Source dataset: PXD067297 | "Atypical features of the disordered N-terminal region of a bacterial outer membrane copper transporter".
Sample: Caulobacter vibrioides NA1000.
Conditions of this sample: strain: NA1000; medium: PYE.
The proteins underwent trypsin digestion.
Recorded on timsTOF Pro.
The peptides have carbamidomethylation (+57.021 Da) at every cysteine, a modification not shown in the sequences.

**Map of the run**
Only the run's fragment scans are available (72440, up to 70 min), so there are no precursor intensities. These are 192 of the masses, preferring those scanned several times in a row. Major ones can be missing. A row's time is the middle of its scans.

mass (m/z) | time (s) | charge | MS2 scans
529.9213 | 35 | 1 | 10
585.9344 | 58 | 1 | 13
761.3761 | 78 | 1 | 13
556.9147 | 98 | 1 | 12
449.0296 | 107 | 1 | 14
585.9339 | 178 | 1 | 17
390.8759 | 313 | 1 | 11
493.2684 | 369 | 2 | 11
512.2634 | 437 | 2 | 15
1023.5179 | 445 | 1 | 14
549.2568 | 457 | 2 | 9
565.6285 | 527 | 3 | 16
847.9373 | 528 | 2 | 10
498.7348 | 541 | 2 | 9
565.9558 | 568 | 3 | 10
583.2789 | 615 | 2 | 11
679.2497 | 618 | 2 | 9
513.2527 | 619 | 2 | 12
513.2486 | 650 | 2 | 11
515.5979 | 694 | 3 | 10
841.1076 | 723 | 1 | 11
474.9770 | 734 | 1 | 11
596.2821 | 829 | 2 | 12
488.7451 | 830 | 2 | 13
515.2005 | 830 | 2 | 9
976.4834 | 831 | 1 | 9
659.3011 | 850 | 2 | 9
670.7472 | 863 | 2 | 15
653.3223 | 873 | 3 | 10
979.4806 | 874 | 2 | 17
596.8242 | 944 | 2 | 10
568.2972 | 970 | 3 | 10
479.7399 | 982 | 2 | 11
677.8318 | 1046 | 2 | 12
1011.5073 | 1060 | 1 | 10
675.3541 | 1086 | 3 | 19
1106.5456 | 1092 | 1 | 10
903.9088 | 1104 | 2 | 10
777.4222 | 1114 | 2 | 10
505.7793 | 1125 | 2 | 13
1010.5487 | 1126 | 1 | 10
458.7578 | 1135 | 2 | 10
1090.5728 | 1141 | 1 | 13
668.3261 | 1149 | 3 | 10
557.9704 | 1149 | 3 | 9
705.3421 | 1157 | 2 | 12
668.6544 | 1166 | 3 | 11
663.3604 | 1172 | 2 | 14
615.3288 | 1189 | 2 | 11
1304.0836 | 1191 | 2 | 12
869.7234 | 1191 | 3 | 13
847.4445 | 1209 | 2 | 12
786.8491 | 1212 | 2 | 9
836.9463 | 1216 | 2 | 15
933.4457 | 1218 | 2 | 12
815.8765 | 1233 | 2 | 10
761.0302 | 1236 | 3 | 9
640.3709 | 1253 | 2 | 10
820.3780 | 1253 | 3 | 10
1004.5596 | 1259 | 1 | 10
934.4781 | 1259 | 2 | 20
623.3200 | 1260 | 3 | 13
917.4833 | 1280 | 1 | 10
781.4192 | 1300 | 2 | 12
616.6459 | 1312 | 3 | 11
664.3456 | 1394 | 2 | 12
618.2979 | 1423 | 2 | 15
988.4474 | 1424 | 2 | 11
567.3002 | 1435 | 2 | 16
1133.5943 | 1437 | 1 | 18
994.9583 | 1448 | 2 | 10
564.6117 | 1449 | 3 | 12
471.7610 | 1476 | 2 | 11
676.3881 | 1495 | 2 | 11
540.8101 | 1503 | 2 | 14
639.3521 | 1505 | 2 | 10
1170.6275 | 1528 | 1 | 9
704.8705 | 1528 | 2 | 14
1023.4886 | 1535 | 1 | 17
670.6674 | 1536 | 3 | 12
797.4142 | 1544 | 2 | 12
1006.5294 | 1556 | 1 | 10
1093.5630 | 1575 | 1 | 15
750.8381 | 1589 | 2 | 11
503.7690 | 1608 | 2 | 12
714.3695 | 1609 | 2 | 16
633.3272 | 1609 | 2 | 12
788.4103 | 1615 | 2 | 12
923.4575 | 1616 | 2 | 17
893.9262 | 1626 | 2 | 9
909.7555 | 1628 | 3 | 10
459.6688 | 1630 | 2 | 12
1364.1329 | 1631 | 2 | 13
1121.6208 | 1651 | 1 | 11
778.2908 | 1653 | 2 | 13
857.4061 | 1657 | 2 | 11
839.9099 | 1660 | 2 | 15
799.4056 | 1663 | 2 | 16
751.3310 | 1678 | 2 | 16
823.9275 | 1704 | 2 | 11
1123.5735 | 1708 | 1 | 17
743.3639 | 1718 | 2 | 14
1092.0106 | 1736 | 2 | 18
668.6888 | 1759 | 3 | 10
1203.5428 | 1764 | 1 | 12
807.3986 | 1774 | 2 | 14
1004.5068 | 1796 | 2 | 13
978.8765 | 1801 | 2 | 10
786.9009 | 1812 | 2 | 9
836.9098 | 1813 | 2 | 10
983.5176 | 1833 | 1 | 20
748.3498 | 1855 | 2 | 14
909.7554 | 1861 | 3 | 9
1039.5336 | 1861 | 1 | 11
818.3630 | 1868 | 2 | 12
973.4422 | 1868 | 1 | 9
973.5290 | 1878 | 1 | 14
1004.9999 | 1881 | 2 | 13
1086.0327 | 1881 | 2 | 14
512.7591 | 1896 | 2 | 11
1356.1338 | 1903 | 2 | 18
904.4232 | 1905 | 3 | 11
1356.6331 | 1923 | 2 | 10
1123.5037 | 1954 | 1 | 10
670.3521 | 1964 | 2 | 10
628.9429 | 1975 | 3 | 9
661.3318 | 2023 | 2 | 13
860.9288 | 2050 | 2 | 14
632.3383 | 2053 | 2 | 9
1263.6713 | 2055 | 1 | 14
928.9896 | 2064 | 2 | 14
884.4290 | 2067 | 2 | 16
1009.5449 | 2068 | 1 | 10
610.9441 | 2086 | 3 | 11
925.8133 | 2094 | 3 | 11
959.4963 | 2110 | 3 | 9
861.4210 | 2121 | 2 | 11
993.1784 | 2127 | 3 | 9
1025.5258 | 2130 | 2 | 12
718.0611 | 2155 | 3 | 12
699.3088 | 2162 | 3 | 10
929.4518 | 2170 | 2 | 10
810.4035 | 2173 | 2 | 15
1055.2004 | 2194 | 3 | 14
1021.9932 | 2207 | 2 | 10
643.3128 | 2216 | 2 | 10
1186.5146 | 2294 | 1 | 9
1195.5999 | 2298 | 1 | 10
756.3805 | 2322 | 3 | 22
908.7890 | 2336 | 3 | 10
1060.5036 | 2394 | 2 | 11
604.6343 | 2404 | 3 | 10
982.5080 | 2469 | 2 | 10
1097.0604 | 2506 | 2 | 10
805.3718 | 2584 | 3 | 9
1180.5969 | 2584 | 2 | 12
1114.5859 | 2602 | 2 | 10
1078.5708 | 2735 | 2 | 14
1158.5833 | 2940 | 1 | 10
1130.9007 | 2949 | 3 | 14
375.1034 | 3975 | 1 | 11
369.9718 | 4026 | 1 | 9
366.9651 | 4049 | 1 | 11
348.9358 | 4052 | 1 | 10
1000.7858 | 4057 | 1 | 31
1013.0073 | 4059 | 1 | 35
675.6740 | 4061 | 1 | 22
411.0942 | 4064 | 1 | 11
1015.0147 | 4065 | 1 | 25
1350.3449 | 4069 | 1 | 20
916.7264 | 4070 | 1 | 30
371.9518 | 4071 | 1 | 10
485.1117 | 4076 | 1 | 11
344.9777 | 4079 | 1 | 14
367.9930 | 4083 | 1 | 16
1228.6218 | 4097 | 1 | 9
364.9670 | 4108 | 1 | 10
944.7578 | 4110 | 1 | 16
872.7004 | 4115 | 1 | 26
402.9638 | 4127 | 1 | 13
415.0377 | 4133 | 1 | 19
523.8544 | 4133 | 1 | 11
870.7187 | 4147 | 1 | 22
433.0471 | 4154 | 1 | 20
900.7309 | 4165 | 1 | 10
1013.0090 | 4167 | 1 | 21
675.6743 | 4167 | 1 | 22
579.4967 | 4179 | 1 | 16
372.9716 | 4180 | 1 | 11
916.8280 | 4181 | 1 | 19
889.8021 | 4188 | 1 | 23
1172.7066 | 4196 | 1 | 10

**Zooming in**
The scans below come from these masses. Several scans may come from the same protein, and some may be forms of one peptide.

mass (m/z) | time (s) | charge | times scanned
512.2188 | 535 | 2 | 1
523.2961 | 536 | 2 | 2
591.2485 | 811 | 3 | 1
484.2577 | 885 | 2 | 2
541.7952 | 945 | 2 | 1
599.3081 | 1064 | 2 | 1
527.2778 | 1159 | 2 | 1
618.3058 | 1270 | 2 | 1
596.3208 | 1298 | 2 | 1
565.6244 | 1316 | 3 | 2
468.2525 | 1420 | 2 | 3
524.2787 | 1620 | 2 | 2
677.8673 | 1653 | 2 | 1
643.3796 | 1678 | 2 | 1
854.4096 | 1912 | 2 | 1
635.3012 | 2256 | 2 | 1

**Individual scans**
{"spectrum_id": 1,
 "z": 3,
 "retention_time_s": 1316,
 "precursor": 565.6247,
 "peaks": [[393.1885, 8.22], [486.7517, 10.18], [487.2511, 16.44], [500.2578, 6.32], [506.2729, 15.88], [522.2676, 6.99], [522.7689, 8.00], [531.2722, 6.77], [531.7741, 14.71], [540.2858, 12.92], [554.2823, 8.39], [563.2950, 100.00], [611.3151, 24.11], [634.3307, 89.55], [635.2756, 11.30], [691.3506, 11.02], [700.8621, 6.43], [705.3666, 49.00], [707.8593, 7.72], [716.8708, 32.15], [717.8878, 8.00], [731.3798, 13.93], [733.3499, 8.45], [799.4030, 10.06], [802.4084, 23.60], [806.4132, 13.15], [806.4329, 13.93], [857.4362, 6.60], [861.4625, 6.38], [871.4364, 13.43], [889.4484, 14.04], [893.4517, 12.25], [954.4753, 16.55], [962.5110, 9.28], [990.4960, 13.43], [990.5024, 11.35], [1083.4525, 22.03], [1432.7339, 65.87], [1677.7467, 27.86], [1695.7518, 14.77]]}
What each peak is: 393.1885 -> y3 | 506.2729 -> y4 | 563.2950 -> y5 | 634.3307 -> y6 | 705.3666 -> y7 | 806.4132 -> y8 | 893.4517 -> y9 | 1432.7339 -> y15 | 716.8708 -> y15(2+) | 731.3798 -> b7 | 802.4084 -> b8 | 889.4484 -> b9 | 990.5024 -> b10 | 531.2722 -> b11(2+) | 707.8593 -> y15-18(2+) | 871.4364 -> b9-18 | 486.7517 -> b10-18(2+) | 522.2676 -> b11-18(2+) | 522.7689 -> b11-18(2+) M+1
Possible identities:
  YVGRPASASTAAGLMSR - 0.99
From: 2-oxoglutarate dehydrogenase E1 component (sucA, A0A0H3C4B5)

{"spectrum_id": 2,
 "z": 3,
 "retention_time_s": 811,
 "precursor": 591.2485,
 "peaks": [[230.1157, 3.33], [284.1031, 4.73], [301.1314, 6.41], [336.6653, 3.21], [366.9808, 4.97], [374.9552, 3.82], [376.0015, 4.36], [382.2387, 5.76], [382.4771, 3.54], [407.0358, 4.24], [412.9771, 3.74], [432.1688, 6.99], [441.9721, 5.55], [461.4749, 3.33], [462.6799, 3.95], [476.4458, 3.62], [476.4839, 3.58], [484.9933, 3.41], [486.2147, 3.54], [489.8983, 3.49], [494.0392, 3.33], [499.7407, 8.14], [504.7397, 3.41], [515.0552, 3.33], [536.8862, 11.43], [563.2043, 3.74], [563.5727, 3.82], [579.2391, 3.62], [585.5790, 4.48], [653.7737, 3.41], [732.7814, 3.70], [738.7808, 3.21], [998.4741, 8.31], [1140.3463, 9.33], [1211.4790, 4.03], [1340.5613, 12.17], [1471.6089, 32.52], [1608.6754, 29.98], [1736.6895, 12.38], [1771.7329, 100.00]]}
What each peak is: 1340.5613 -> y12 | 1471.6089 -> y13 | 1608.6754 -> y14 | 301.1314 -> b2 | 432.1688 -> b3 | 585.5790 -> p-17(3+) | 1771.7329 -> p
Possible identities:
  YHMGASSDREFDDNK - 0.60
From: 2-oxoglutarate dehydrogenase E1 component (sucA, A0A0H3C4B5), if the peptide is right

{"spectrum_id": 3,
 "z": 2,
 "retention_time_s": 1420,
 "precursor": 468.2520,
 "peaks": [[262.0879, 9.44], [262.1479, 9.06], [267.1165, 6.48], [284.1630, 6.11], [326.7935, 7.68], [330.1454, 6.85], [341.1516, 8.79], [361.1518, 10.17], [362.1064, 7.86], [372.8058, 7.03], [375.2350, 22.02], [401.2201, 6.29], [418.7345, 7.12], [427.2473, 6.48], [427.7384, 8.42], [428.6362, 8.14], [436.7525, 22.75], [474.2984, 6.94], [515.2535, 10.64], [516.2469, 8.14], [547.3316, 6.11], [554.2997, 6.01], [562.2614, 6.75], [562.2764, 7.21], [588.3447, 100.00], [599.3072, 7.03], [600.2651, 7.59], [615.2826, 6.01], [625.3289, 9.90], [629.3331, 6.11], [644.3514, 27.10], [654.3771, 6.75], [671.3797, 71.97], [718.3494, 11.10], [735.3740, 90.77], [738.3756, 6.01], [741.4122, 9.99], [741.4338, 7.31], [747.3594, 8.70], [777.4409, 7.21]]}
What each peak is: 262.1479 -> y2 | 375.2350 -> y3 | 474.2984 -> y4 | 588.3447 -> y5 | 735.3740 -> y6 | 671.3797 -> y6-64 | 718.3494 -> y6-17 | 330.1454 -> b3-18 | 361.1518 -> int. M[Oxidation]NV
Possible identities:
  SLM[Oxidation]NVLSR - 0.99
From: 2-oxoglutarate dehydrogenase E1 component (sucA, A0A0H3C4B5)

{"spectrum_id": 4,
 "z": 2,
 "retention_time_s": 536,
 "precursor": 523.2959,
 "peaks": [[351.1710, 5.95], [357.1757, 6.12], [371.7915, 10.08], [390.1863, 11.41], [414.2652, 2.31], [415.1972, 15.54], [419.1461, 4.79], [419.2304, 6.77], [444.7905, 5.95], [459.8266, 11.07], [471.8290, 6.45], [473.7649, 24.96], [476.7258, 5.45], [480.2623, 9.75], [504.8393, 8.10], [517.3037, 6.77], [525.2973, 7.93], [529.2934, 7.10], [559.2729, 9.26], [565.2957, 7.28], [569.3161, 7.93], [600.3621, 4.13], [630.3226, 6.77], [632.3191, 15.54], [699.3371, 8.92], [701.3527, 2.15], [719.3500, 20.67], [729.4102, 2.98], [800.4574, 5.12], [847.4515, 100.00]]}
What each peak is: 517.3037 -> y5 | 632.3191 -> y6 | 719.3500 -> y7 | 847.4515 -> y8 | 473.7649 -> y9(2+) | 414.2652 -> b4 | 529.2934 -> b5 | 701.3527 -> y7-18 | 351.1710 -> y7-18(2+)
Possible identities:
  VVKSDVEAAK - 0.99
From: Acetyltransferase component of pyruvate dehydrogenase complex (CCNA_01803, A0A0H3C893)

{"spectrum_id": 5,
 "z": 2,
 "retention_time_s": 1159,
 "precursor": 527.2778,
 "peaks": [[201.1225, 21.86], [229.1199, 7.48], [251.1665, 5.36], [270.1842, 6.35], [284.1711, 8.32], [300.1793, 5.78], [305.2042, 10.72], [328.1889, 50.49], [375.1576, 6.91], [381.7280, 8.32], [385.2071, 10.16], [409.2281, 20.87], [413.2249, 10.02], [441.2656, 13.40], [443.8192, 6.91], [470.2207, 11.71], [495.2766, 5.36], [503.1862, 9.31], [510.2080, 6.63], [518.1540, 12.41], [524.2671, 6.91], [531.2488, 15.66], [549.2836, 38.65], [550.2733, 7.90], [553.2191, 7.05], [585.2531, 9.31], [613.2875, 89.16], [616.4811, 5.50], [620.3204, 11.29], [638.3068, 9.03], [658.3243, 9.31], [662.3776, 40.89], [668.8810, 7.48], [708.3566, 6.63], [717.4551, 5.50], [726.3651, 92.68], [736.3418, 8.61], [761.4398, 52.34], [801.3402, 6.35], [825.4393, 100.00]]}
What each peak is: 409.2281 -> y3 | 613.2875 -> y5 | 726.3651 -> y6 | 825.4393 -> y7 | 413.2249 -> y7(2+) | 229.1199 -> b2 | 328.1889 -> b3 | 441.2656 -> b4 | 662.3776 -> y6-64 | 761.4398 -> y7-64 | 201.1225 -> a2 | 495.2766 -> p-64(2+)
Possible identities:
  DIVLGM[Oxidation]PHR - 0.98
From: 2-oxoglutarate dehydrogenase E1 component (sucA, A0A0H3C4B5)

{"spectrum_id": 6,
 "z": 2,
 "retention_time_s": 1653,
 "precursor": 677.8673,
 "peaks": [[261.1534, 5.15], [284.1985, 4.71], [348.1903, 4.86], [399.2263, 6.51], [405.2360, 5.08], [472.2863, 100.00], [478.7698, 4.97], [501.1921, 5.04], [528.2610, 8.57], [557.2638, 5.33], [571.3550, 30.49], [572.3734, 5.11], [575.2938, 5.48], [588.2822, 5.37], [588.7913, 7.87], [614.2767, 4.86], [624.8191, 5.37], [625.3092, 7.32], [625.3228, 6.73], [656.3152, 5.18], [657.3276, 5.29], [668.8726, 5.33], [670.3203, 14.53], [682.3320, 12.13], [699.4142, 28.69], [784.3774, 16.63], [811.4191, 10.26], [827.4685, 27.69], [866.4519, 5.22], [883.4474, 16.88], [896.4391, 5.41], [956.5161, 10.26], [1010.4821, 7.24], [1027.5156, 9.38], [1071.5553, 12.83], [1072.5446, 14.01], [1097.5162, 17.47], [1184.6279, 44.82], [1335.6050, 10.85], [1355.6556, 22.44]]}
What each peak is: 472.2863 -> y4 | 571.3550 -> y5 | 699.4142 -> y6 | 827.4685 -> y7 | 956.5161 -> y8 | 478.7698 -> y8(2+) | 1071.5553 -> y9 | 1184.6279 -> y10 | 284.1985 -> b3 | 399.2263 -> b4 | 528.2610 -> b5 | 656.3152 -> b6 | 784.3774 -> b7 | 883.4474 -> b8 | 405.2360 -> y7-18(2+) | 668.8726 -> p-18(2+) | 501.1921 -> int. DEQQ
Possible identities:
  AVLDEQQVPLSR - 0.99
From: Flagellar motor switch protein FliM (fliM, B8GXB5)

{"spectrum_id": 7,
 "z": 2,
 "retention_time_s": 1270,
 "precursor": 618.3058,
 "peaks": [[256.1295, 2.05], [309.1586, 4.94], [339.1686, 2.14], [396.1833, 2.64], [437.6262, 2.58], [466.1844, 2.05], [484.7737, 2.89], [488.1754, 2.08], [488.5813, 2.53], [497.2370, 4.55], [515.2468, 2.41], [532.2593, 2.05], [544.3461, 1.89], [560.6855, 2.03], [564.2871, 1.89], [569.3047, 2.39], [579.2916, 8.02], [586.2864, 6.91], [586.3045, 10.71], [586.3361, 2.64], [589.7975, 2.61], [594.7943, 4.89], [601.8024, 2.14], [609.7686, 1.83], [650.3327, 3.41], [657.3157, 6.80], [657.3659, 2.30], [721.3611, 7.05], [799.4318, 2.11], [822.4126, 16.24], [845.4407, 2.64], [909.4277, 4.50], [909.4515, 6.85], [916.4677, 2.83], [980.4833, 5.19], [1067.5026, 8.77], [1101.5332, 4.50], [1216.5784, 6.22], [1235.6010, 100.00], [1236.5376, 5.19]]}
What each peak is: 579.2916 -> y5 | 650.3327 -> y6 | 721.3611 -> y7 | 822.4126 -> y8 | 909.4515 -> y9 | 980.4833 -> y10 | 1067.5026 -> y11 | 256.1295 -> b3 | 515.2468 -> b6 | 586.2864 -> b7 | 657.3157 -> b8 | 657.3659 -> y7-64 | 309.1586 -> b4-18 | 396.1833 -> b5-18 | 497.2370 -> b6-18 | 586.3045 -> p-64(2+) | 1235.6010 -> p
Possible identities:
  PASASTAAGLM[Oxidation]SR - 0.99
From: 2-oxoglutarate dehydrogenase E1 component (sucA, A0A0H3C4B5)

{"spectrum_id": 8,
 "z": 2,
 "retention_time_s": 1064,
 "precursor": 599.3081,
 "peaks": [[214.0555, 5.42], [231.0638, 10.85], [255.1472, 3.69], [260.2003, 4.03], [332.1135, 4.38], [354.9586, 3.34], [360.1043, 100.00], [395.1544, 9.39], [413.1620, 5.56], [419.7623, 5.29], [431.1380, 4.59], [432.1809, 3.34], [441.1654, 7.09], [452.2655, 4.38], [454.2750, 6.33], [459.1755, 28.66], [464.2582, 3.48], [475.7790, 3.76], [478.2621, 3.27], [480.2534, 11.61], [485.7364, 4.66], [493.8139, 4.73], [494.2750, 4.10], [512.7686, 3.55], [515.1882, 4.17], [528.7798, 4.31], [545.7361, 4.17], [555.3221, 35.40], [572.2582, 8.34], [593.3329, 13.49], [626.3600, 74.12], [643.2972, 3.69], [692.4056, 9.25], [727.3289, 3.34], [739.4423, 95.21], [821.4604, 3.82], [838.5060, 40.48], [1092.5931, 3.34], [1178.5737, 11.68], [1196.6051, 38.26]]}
What each peak is: 454.2750 -> y4 | 555.3221 -> y5 | 626.3600 -> y6 | 739.4423 -> y7 | 838.5060 -> y8 | 419.7623 -> y8(2+) | 231.0638 -> b2 | 360.1043 -> b3 | 459.1755 -> b4 | 572.2582 -> b5 | 643.2972 -> b6 | 441.1654 -> b4-18 | 332.1135 -> a3
Possible identities:
  DDEVIATAHVK - 0.99
From: Uncharacterized protein (CCNA_00484, A0A0H3C3U6)

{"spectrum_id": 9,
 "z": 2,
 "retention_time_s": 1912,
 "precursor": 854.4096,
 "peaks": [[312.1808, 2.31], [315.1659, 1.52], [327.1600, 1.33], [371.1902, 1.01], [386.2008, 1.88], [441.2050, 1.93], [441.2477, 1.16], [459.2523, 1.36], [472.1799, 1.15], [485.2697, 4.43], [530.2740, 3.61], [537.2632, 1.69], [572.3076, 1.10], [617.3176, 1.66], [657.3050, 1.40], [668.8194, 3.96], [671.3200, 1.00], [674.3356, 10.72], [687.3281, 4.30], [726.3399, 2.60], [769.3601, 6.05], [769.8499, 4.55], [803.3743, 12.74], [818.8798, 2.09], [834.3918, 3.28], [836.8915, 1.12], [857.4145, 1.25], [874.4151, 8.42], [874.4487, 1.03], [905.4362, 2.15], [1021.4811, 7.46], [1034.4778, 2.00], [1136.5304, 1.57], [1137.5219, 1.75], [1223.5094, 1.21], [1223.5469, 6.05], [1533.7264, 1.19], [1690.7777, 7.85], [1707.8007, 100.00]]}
What each peak is: 312.1808 -> y2 | 459.2523 -> y3 | 530.2740 -> y4 | 617.3176 -> y5 | 674.3356 -> y6 | 803.3743 -> y7 | 874.4151 -> y8 | 1021.4811 -> y9 | 1136.5304 -> y10 | 1223.5469 -> y11 | 668.8194 -> y12(2+) | 769.3601 -> y14(2+) | 818.8798 -> y15(2+) | 485.2697 -> b5 | 572.3076 -> b6 | 687.3281 -> b7 | 834.3918 -> b8 | 905.4362 -> b9 | 1034.4778 -> b10 | 1533.7264 -> b15 | 657.3050 -> y6-17 | 1707.8007 -> p | 315.1659 -> int. SNL
Possible identities:
  AVSNLSDFAEGSAFHR - 0.99
From: 2-oxoglutarate dehydrogenase E1 component (sucA, A0A0H3C4B5)

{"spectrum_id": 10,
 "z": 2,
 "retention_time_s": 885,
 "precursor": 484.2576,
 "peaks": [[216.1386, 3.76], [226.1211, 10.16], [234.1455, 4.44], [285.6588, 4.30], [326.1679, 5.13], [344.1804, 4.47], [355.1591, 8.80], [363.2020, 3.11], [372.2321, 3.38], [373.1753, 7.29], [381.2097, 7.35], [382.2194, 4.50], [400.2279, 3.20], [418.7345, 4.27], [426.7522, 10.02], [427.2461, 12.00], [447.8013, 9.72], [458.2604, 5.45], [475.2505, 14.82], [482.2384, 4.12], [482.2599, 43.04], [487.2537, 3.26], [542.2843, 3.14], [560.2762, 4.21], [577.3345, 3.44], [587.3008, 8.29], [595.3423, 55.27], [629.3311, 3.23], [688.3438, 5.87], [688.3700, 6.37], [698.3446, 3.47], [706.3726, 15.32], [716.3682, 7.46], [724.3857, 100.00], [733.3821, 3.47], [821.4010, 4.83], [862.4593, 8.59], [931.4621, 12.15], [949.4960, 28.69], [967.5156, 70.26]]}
What each peak is: 234.1455 -> y2 | 381.2097 -> y3 | 482.2599 -> y4 | 595.3423 -> y5 | 724.3857 -> y6 | 373.1753 -> b3 | 587.3008 -> b5 | 821.4010 -> b7 | 363.2020 -> y3-18 | 577.3345 -> y5-18 | 706.3726 -> y6-18 | 226.1211 -> b2-18 | 355.1591 -> b3-18 | 716.3682 -> b6-18 | 475.2505 -> p-18(2+) | 326.1679 -> int. EIT-18 | 344.1804 -> int. EIT
Possible identities:
  DKEITFSK - 0.99
From: 2-oxoglutarate dehydrogenase E1 component (sucA, A0A0H3C4B5)

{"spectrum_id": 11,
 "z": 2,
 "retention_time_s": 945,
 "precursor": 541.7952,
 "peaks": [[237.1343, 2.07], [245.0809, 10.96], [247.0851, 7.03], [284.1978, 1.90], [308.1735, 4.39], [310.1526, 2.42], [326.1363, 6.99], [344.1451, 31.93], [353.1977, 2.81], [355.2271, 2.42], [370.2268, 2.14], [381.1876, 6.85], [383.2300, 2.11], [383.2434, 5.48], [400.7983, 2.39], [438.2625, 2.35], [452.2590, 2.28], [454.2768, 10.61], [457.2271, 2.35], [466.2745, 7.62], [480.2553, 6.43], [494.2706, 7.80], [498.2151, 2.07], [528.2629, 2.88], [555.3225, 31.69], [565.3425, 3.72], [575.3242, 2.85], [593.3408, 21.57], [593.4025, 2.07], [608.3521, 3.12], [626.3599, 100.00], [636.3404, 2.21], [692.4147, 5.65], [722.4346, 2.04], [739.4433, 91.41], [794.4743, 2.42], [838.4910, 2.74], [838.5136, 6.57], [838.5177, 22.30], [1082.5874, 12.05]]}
Compared with scan 8, this peptide measures about 115.03 Da lighter. The peaks in common include that scan's y4, y5, y6, y7 and y8. Shifted by that mass: that scan's b3 to 245.0809 (b2 here), b4 to 344.1451 (b3 here), b5 to 457.2271 (b4 here), b6 to 528.2629 (b5 here).
What each peak is: 383.2434 -> y3 | 454.2768 -> y4 | 555.3225 -> y5 | 626.3599 -> y6 | 739.4433 -> y7 | 370.2268 -> y7(2+) | 838.5136 -> y8 | 245.0809 -> b2 | 344.1451 -> b3 | 457.2271 -> b4 | 528.2629 -> b5 | 608.3521 -> y6-18 | 326.1363 -> b3-18 | 1082.5874 -> p | 237.1343 -> int. HV | 284.1978 -> int. VIA | 308.1735 -> int. AHV | 310.1526 -> int. TAH | 381.1876 -> int. ATAH
Possible identities:
  DEVIATAHVK - 0.99
From: Uncharacterized protein (CCNA_00484, A0A0H3C3U6)

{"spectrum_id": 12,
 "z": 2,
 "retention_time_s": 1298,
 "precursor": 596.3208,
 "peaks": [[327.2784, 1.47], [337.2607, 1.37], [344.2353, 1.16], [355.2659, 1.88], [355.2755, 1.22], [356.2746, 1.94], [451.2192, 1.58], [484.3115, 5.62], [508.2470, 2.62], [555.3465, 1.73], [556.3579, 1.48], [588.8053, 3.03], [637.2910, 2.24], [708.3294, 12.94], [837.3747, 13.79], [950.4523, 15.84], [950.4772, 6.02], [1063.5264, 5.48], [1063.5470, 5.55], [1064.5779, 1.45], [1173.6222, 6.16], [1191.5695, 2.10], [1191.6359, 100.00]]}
What each peak is: 508.2470 -> y4 | 637.2910 -> y5 | 708.3294 -> y6 | 837.3747 -> y7 | 950.4523 -> y8 | 1063.5470 -> y9 | 355.2659 -> b3 | 484.3115 -> b4 | 555.3465 -> b5 | 337.2607 -> b3-18 | 327.2784 -> a3 | 1191.6359 -> p
Possible identities:
  KLIEAEGFER - 0.99
From: 2-oxoglutarate dehydrogenase E1 component (sucA, A0A0H3C4B5)

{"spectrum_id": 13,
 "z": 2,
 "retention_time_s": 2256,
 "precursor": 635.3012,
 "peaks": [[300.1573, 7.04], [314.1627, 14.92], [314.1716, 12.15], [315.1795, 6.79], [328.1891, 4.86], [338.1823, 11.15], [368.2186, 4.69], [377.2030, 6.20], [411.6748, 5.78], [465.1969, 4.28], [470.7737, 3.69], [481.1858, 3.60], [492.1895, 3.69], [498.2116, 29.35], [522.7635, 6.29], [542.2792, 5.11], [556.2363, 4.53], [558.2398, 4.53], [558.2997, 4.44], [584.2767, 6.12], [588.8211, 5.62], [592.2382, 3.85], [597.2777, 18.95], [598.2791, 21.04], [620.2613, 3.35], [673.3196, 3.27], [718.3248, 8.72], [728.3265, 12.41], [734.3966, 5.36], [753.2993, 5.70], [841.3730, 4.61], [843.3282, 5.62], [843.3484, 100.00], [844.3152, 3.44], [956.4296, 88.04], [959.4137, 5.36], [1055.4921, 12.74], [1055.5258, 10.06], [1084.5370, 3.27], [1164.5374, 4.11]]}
What each peak is: 338.1823 -> y2 | 498.2116 -> y3 | 597.2777 -> y4 | 728.3265 -> y5 | 843.3484 -> y6 | 956.4296 -> y7 | 1055.4921 -> y8 | 314.1716 -> b3 | 542.2792 -> b5 | 673.3196 -> b6 | 481.1858 -> y3-17
Possible identities:
  DVVIDMVCYR - 0.99
From: 2-oxoglutarate dehydrogenase E1 component (sucA, A0A0H3C4B5)

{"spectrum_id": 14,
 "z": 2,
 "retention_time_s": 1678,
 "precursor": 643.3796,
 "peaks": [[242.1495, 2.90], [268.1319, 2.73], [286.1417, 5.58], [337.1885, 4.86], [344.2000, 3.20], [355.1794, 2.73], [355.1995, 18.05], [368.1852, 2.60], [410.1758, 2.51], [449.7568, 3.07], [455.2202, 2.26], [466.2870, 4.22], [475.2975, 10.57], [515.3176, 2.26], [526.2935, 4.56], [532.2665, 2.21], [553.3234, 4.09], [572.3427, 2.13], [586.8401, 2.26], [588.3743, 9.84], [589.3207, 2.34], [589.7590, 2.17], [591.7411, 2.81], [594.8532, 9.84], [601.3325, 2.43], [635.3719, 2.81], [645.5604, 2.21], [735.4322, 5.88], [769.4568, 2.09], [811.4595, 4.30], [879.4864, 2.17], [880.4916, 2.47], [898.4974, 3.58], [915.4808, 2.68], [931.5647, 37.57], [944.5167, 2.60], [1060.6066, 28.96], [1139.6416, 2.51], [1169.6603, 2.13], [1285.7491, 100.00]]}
What each peak is: 588.3743 -> y5 | 735.4322 -> y6 | 931.5647 -> y8 | 466.2870 -> y8(2+) | 1060.6066 -> y9 | 594.8532 -> y10(2+) | 355.1995 -> b3 | 811.4595 -> b7 | 898.4974 -> b8 | 449.7568 -> b8(2+) | 1139.6416 -> b10 | 337.1885 -> b3-18 | 880.4916 -> b8-18 | 1285.7491 -> p | 242.1495 -> int. IQ | 344.2000 -> int. PVF
Possible identities:
  PKEPVFISIQK - 0.99
From: ExbD-family protein (CCNA_00324, A0A0H3C4A4)

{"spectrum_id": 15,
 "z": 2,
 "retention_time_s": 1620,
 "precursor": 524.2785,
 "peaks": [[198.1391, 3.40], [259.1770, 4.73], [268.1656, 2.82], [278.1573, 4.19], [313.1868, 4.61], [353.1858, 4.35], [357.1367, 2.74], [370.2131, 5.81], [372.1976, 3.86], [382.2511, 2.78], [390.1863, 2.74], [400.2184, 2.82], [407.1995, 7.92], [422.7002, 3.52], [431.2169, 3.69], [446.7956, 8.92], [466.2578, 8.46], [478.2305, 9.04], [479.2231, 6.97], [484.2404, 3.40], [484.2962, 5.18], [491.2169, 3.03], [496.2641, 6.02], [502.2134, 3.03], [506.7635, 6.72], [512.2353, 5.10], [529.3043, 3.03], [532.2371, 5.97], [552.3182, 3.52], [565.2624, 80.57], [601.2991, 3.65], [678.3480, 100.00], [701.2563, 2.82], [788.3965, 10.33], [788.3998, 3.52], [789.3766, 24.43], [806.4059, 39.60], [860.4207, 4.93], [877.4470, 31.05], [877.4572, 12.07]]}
What each peak is: 278.1573 -> y2 | 407.1995 -> y3 | 478.2305 -> y4 | 565.2624 -> y5 | 678.3480 -> y6 | 806.4059 -> y7 | 877.4470 -> y8 | 370.2131 -> b4 | 788.3965 -> y7-18 | 789.3766 -> y7-17 | 860.4207 -> y8-17 | 353.1858 -> b4-17 | 466.2578 -> b5-17 | 552.3182 -> b6-18 | 313.1868 -> int. LAQ | 400.2184 -> int. AQIS
Possible identities:
  GLAQISAEMK - 0.99
From: Acetyltransferase component of pyruvate dehydrogenase complex (CCNA_01803, A0A0H3C893)

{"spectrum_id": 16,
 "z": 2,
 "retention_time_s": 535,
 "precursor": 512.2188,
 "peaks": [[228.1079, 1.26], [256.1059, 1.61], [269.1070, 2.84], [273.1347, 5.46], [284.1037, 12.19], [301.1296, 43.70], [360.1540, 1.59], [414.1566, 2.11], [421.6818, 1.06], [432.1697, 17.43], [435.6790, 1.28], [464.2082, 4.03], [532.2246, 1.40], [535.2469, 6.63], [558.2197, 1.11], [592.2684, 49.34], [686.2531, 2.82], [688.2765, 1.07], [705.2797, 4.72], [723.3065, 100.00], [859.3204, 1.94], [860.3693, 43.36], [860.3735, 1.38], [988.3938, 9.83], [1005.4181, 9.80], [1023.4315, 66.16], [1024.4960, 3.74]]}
What each peak is: 464.2082 -> y4 | 535.2469 -> y5 | 592.2684 -> y6 | 723.3065 -> y7 | 860.3693 -> y8 | 301.1296 -> b2 | 432.1697 -> b3 | 360.1540 -> y3-17 | 421.6818 -> y8-18(2+) | 414.1566 -> b3-18 | 273.1347 -> a2 | 1023.4315 -> p | 269.1070 -> int. HM
Possible identities:
  YHMGASSDR - 0.99
From: 2-oxoglutarate dehydrogenase E1 component (sucA, A0A0H3C4B5)

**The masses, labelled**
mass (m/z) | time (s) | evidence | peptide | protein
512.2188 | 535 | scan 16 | YHMGASSDR | sucA
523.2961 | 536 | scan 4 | VVKSDVEAAK | Acetyltransferase component of pyruvate dehydrogenase complex (A0A0H3C893)
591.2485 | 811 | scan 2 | YHMGASSDREFDDNK (uncertain) | sucA, if the peptide is right
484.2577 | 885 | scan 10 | DKEITFSK | sucA
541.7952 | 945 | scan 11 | DEVIATAHVK | Uncharacterized protein (A0A0H3C3U6)
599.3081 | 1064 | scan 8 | DDEVIATAHVK | Uncharacterized protein (A0A0H3C3U6)
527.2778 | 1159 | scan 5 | DIVLGM[Oxidation]PHR | sucA
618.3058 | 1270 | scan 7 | PASASTAAGLM[Oxidation]SR | sucA
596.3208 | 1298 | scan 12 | KLIEAEGFER | sucA
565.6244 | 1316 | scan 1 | YVGRPASASTAAGLMSR | sucA
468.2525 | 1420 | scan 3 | SLM[Oxidation]NVLSR | sucA
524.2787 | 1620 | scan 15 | GLAQISAEMK | Acetyltransferase component of pyruvate dehydrogenase complex (A0A0H3C893)
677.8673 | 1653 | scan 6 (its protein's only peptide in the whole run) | AVLDEQQVPLSR | fliM (rests on one peptide)
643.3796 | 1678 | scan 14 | PKEPVFISIQK | ExbD-family protein (A0A0H3C4A4)
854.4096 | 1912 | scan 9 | AVSNLSDFAEGSAFHR | sucA
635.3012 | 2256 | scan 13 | DVVIDMVCYR | sucA

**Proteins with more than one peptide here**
- Scans 1, 3, 5, 7, 9, 10, 12, 13 and 16: 9 peptides of 2-oxoglutarate dehydrogenase E1 component (sucA, A0A0H3C4B5). These scans cover residues 223-230, 239-248, 286-294, 333-341, 486-495, 829-844, 908-915 and 957-973 of its 987 residues. Scan 2 may belong here too.
- Scans 4 and 15: 2 peptides of Acetyltransferase component of pyruvate dehydrogenase complex (CCNA_01803, A0A0H3C893). These scans cover residues 153-162 and 316-325 of its 428 residues.
- Scans 8 and 11: 2 peptides of Uncharacterized protein (CCNA_00484, A0A0H3C3U6). These scans cover residues 27-37 of its 233 residues.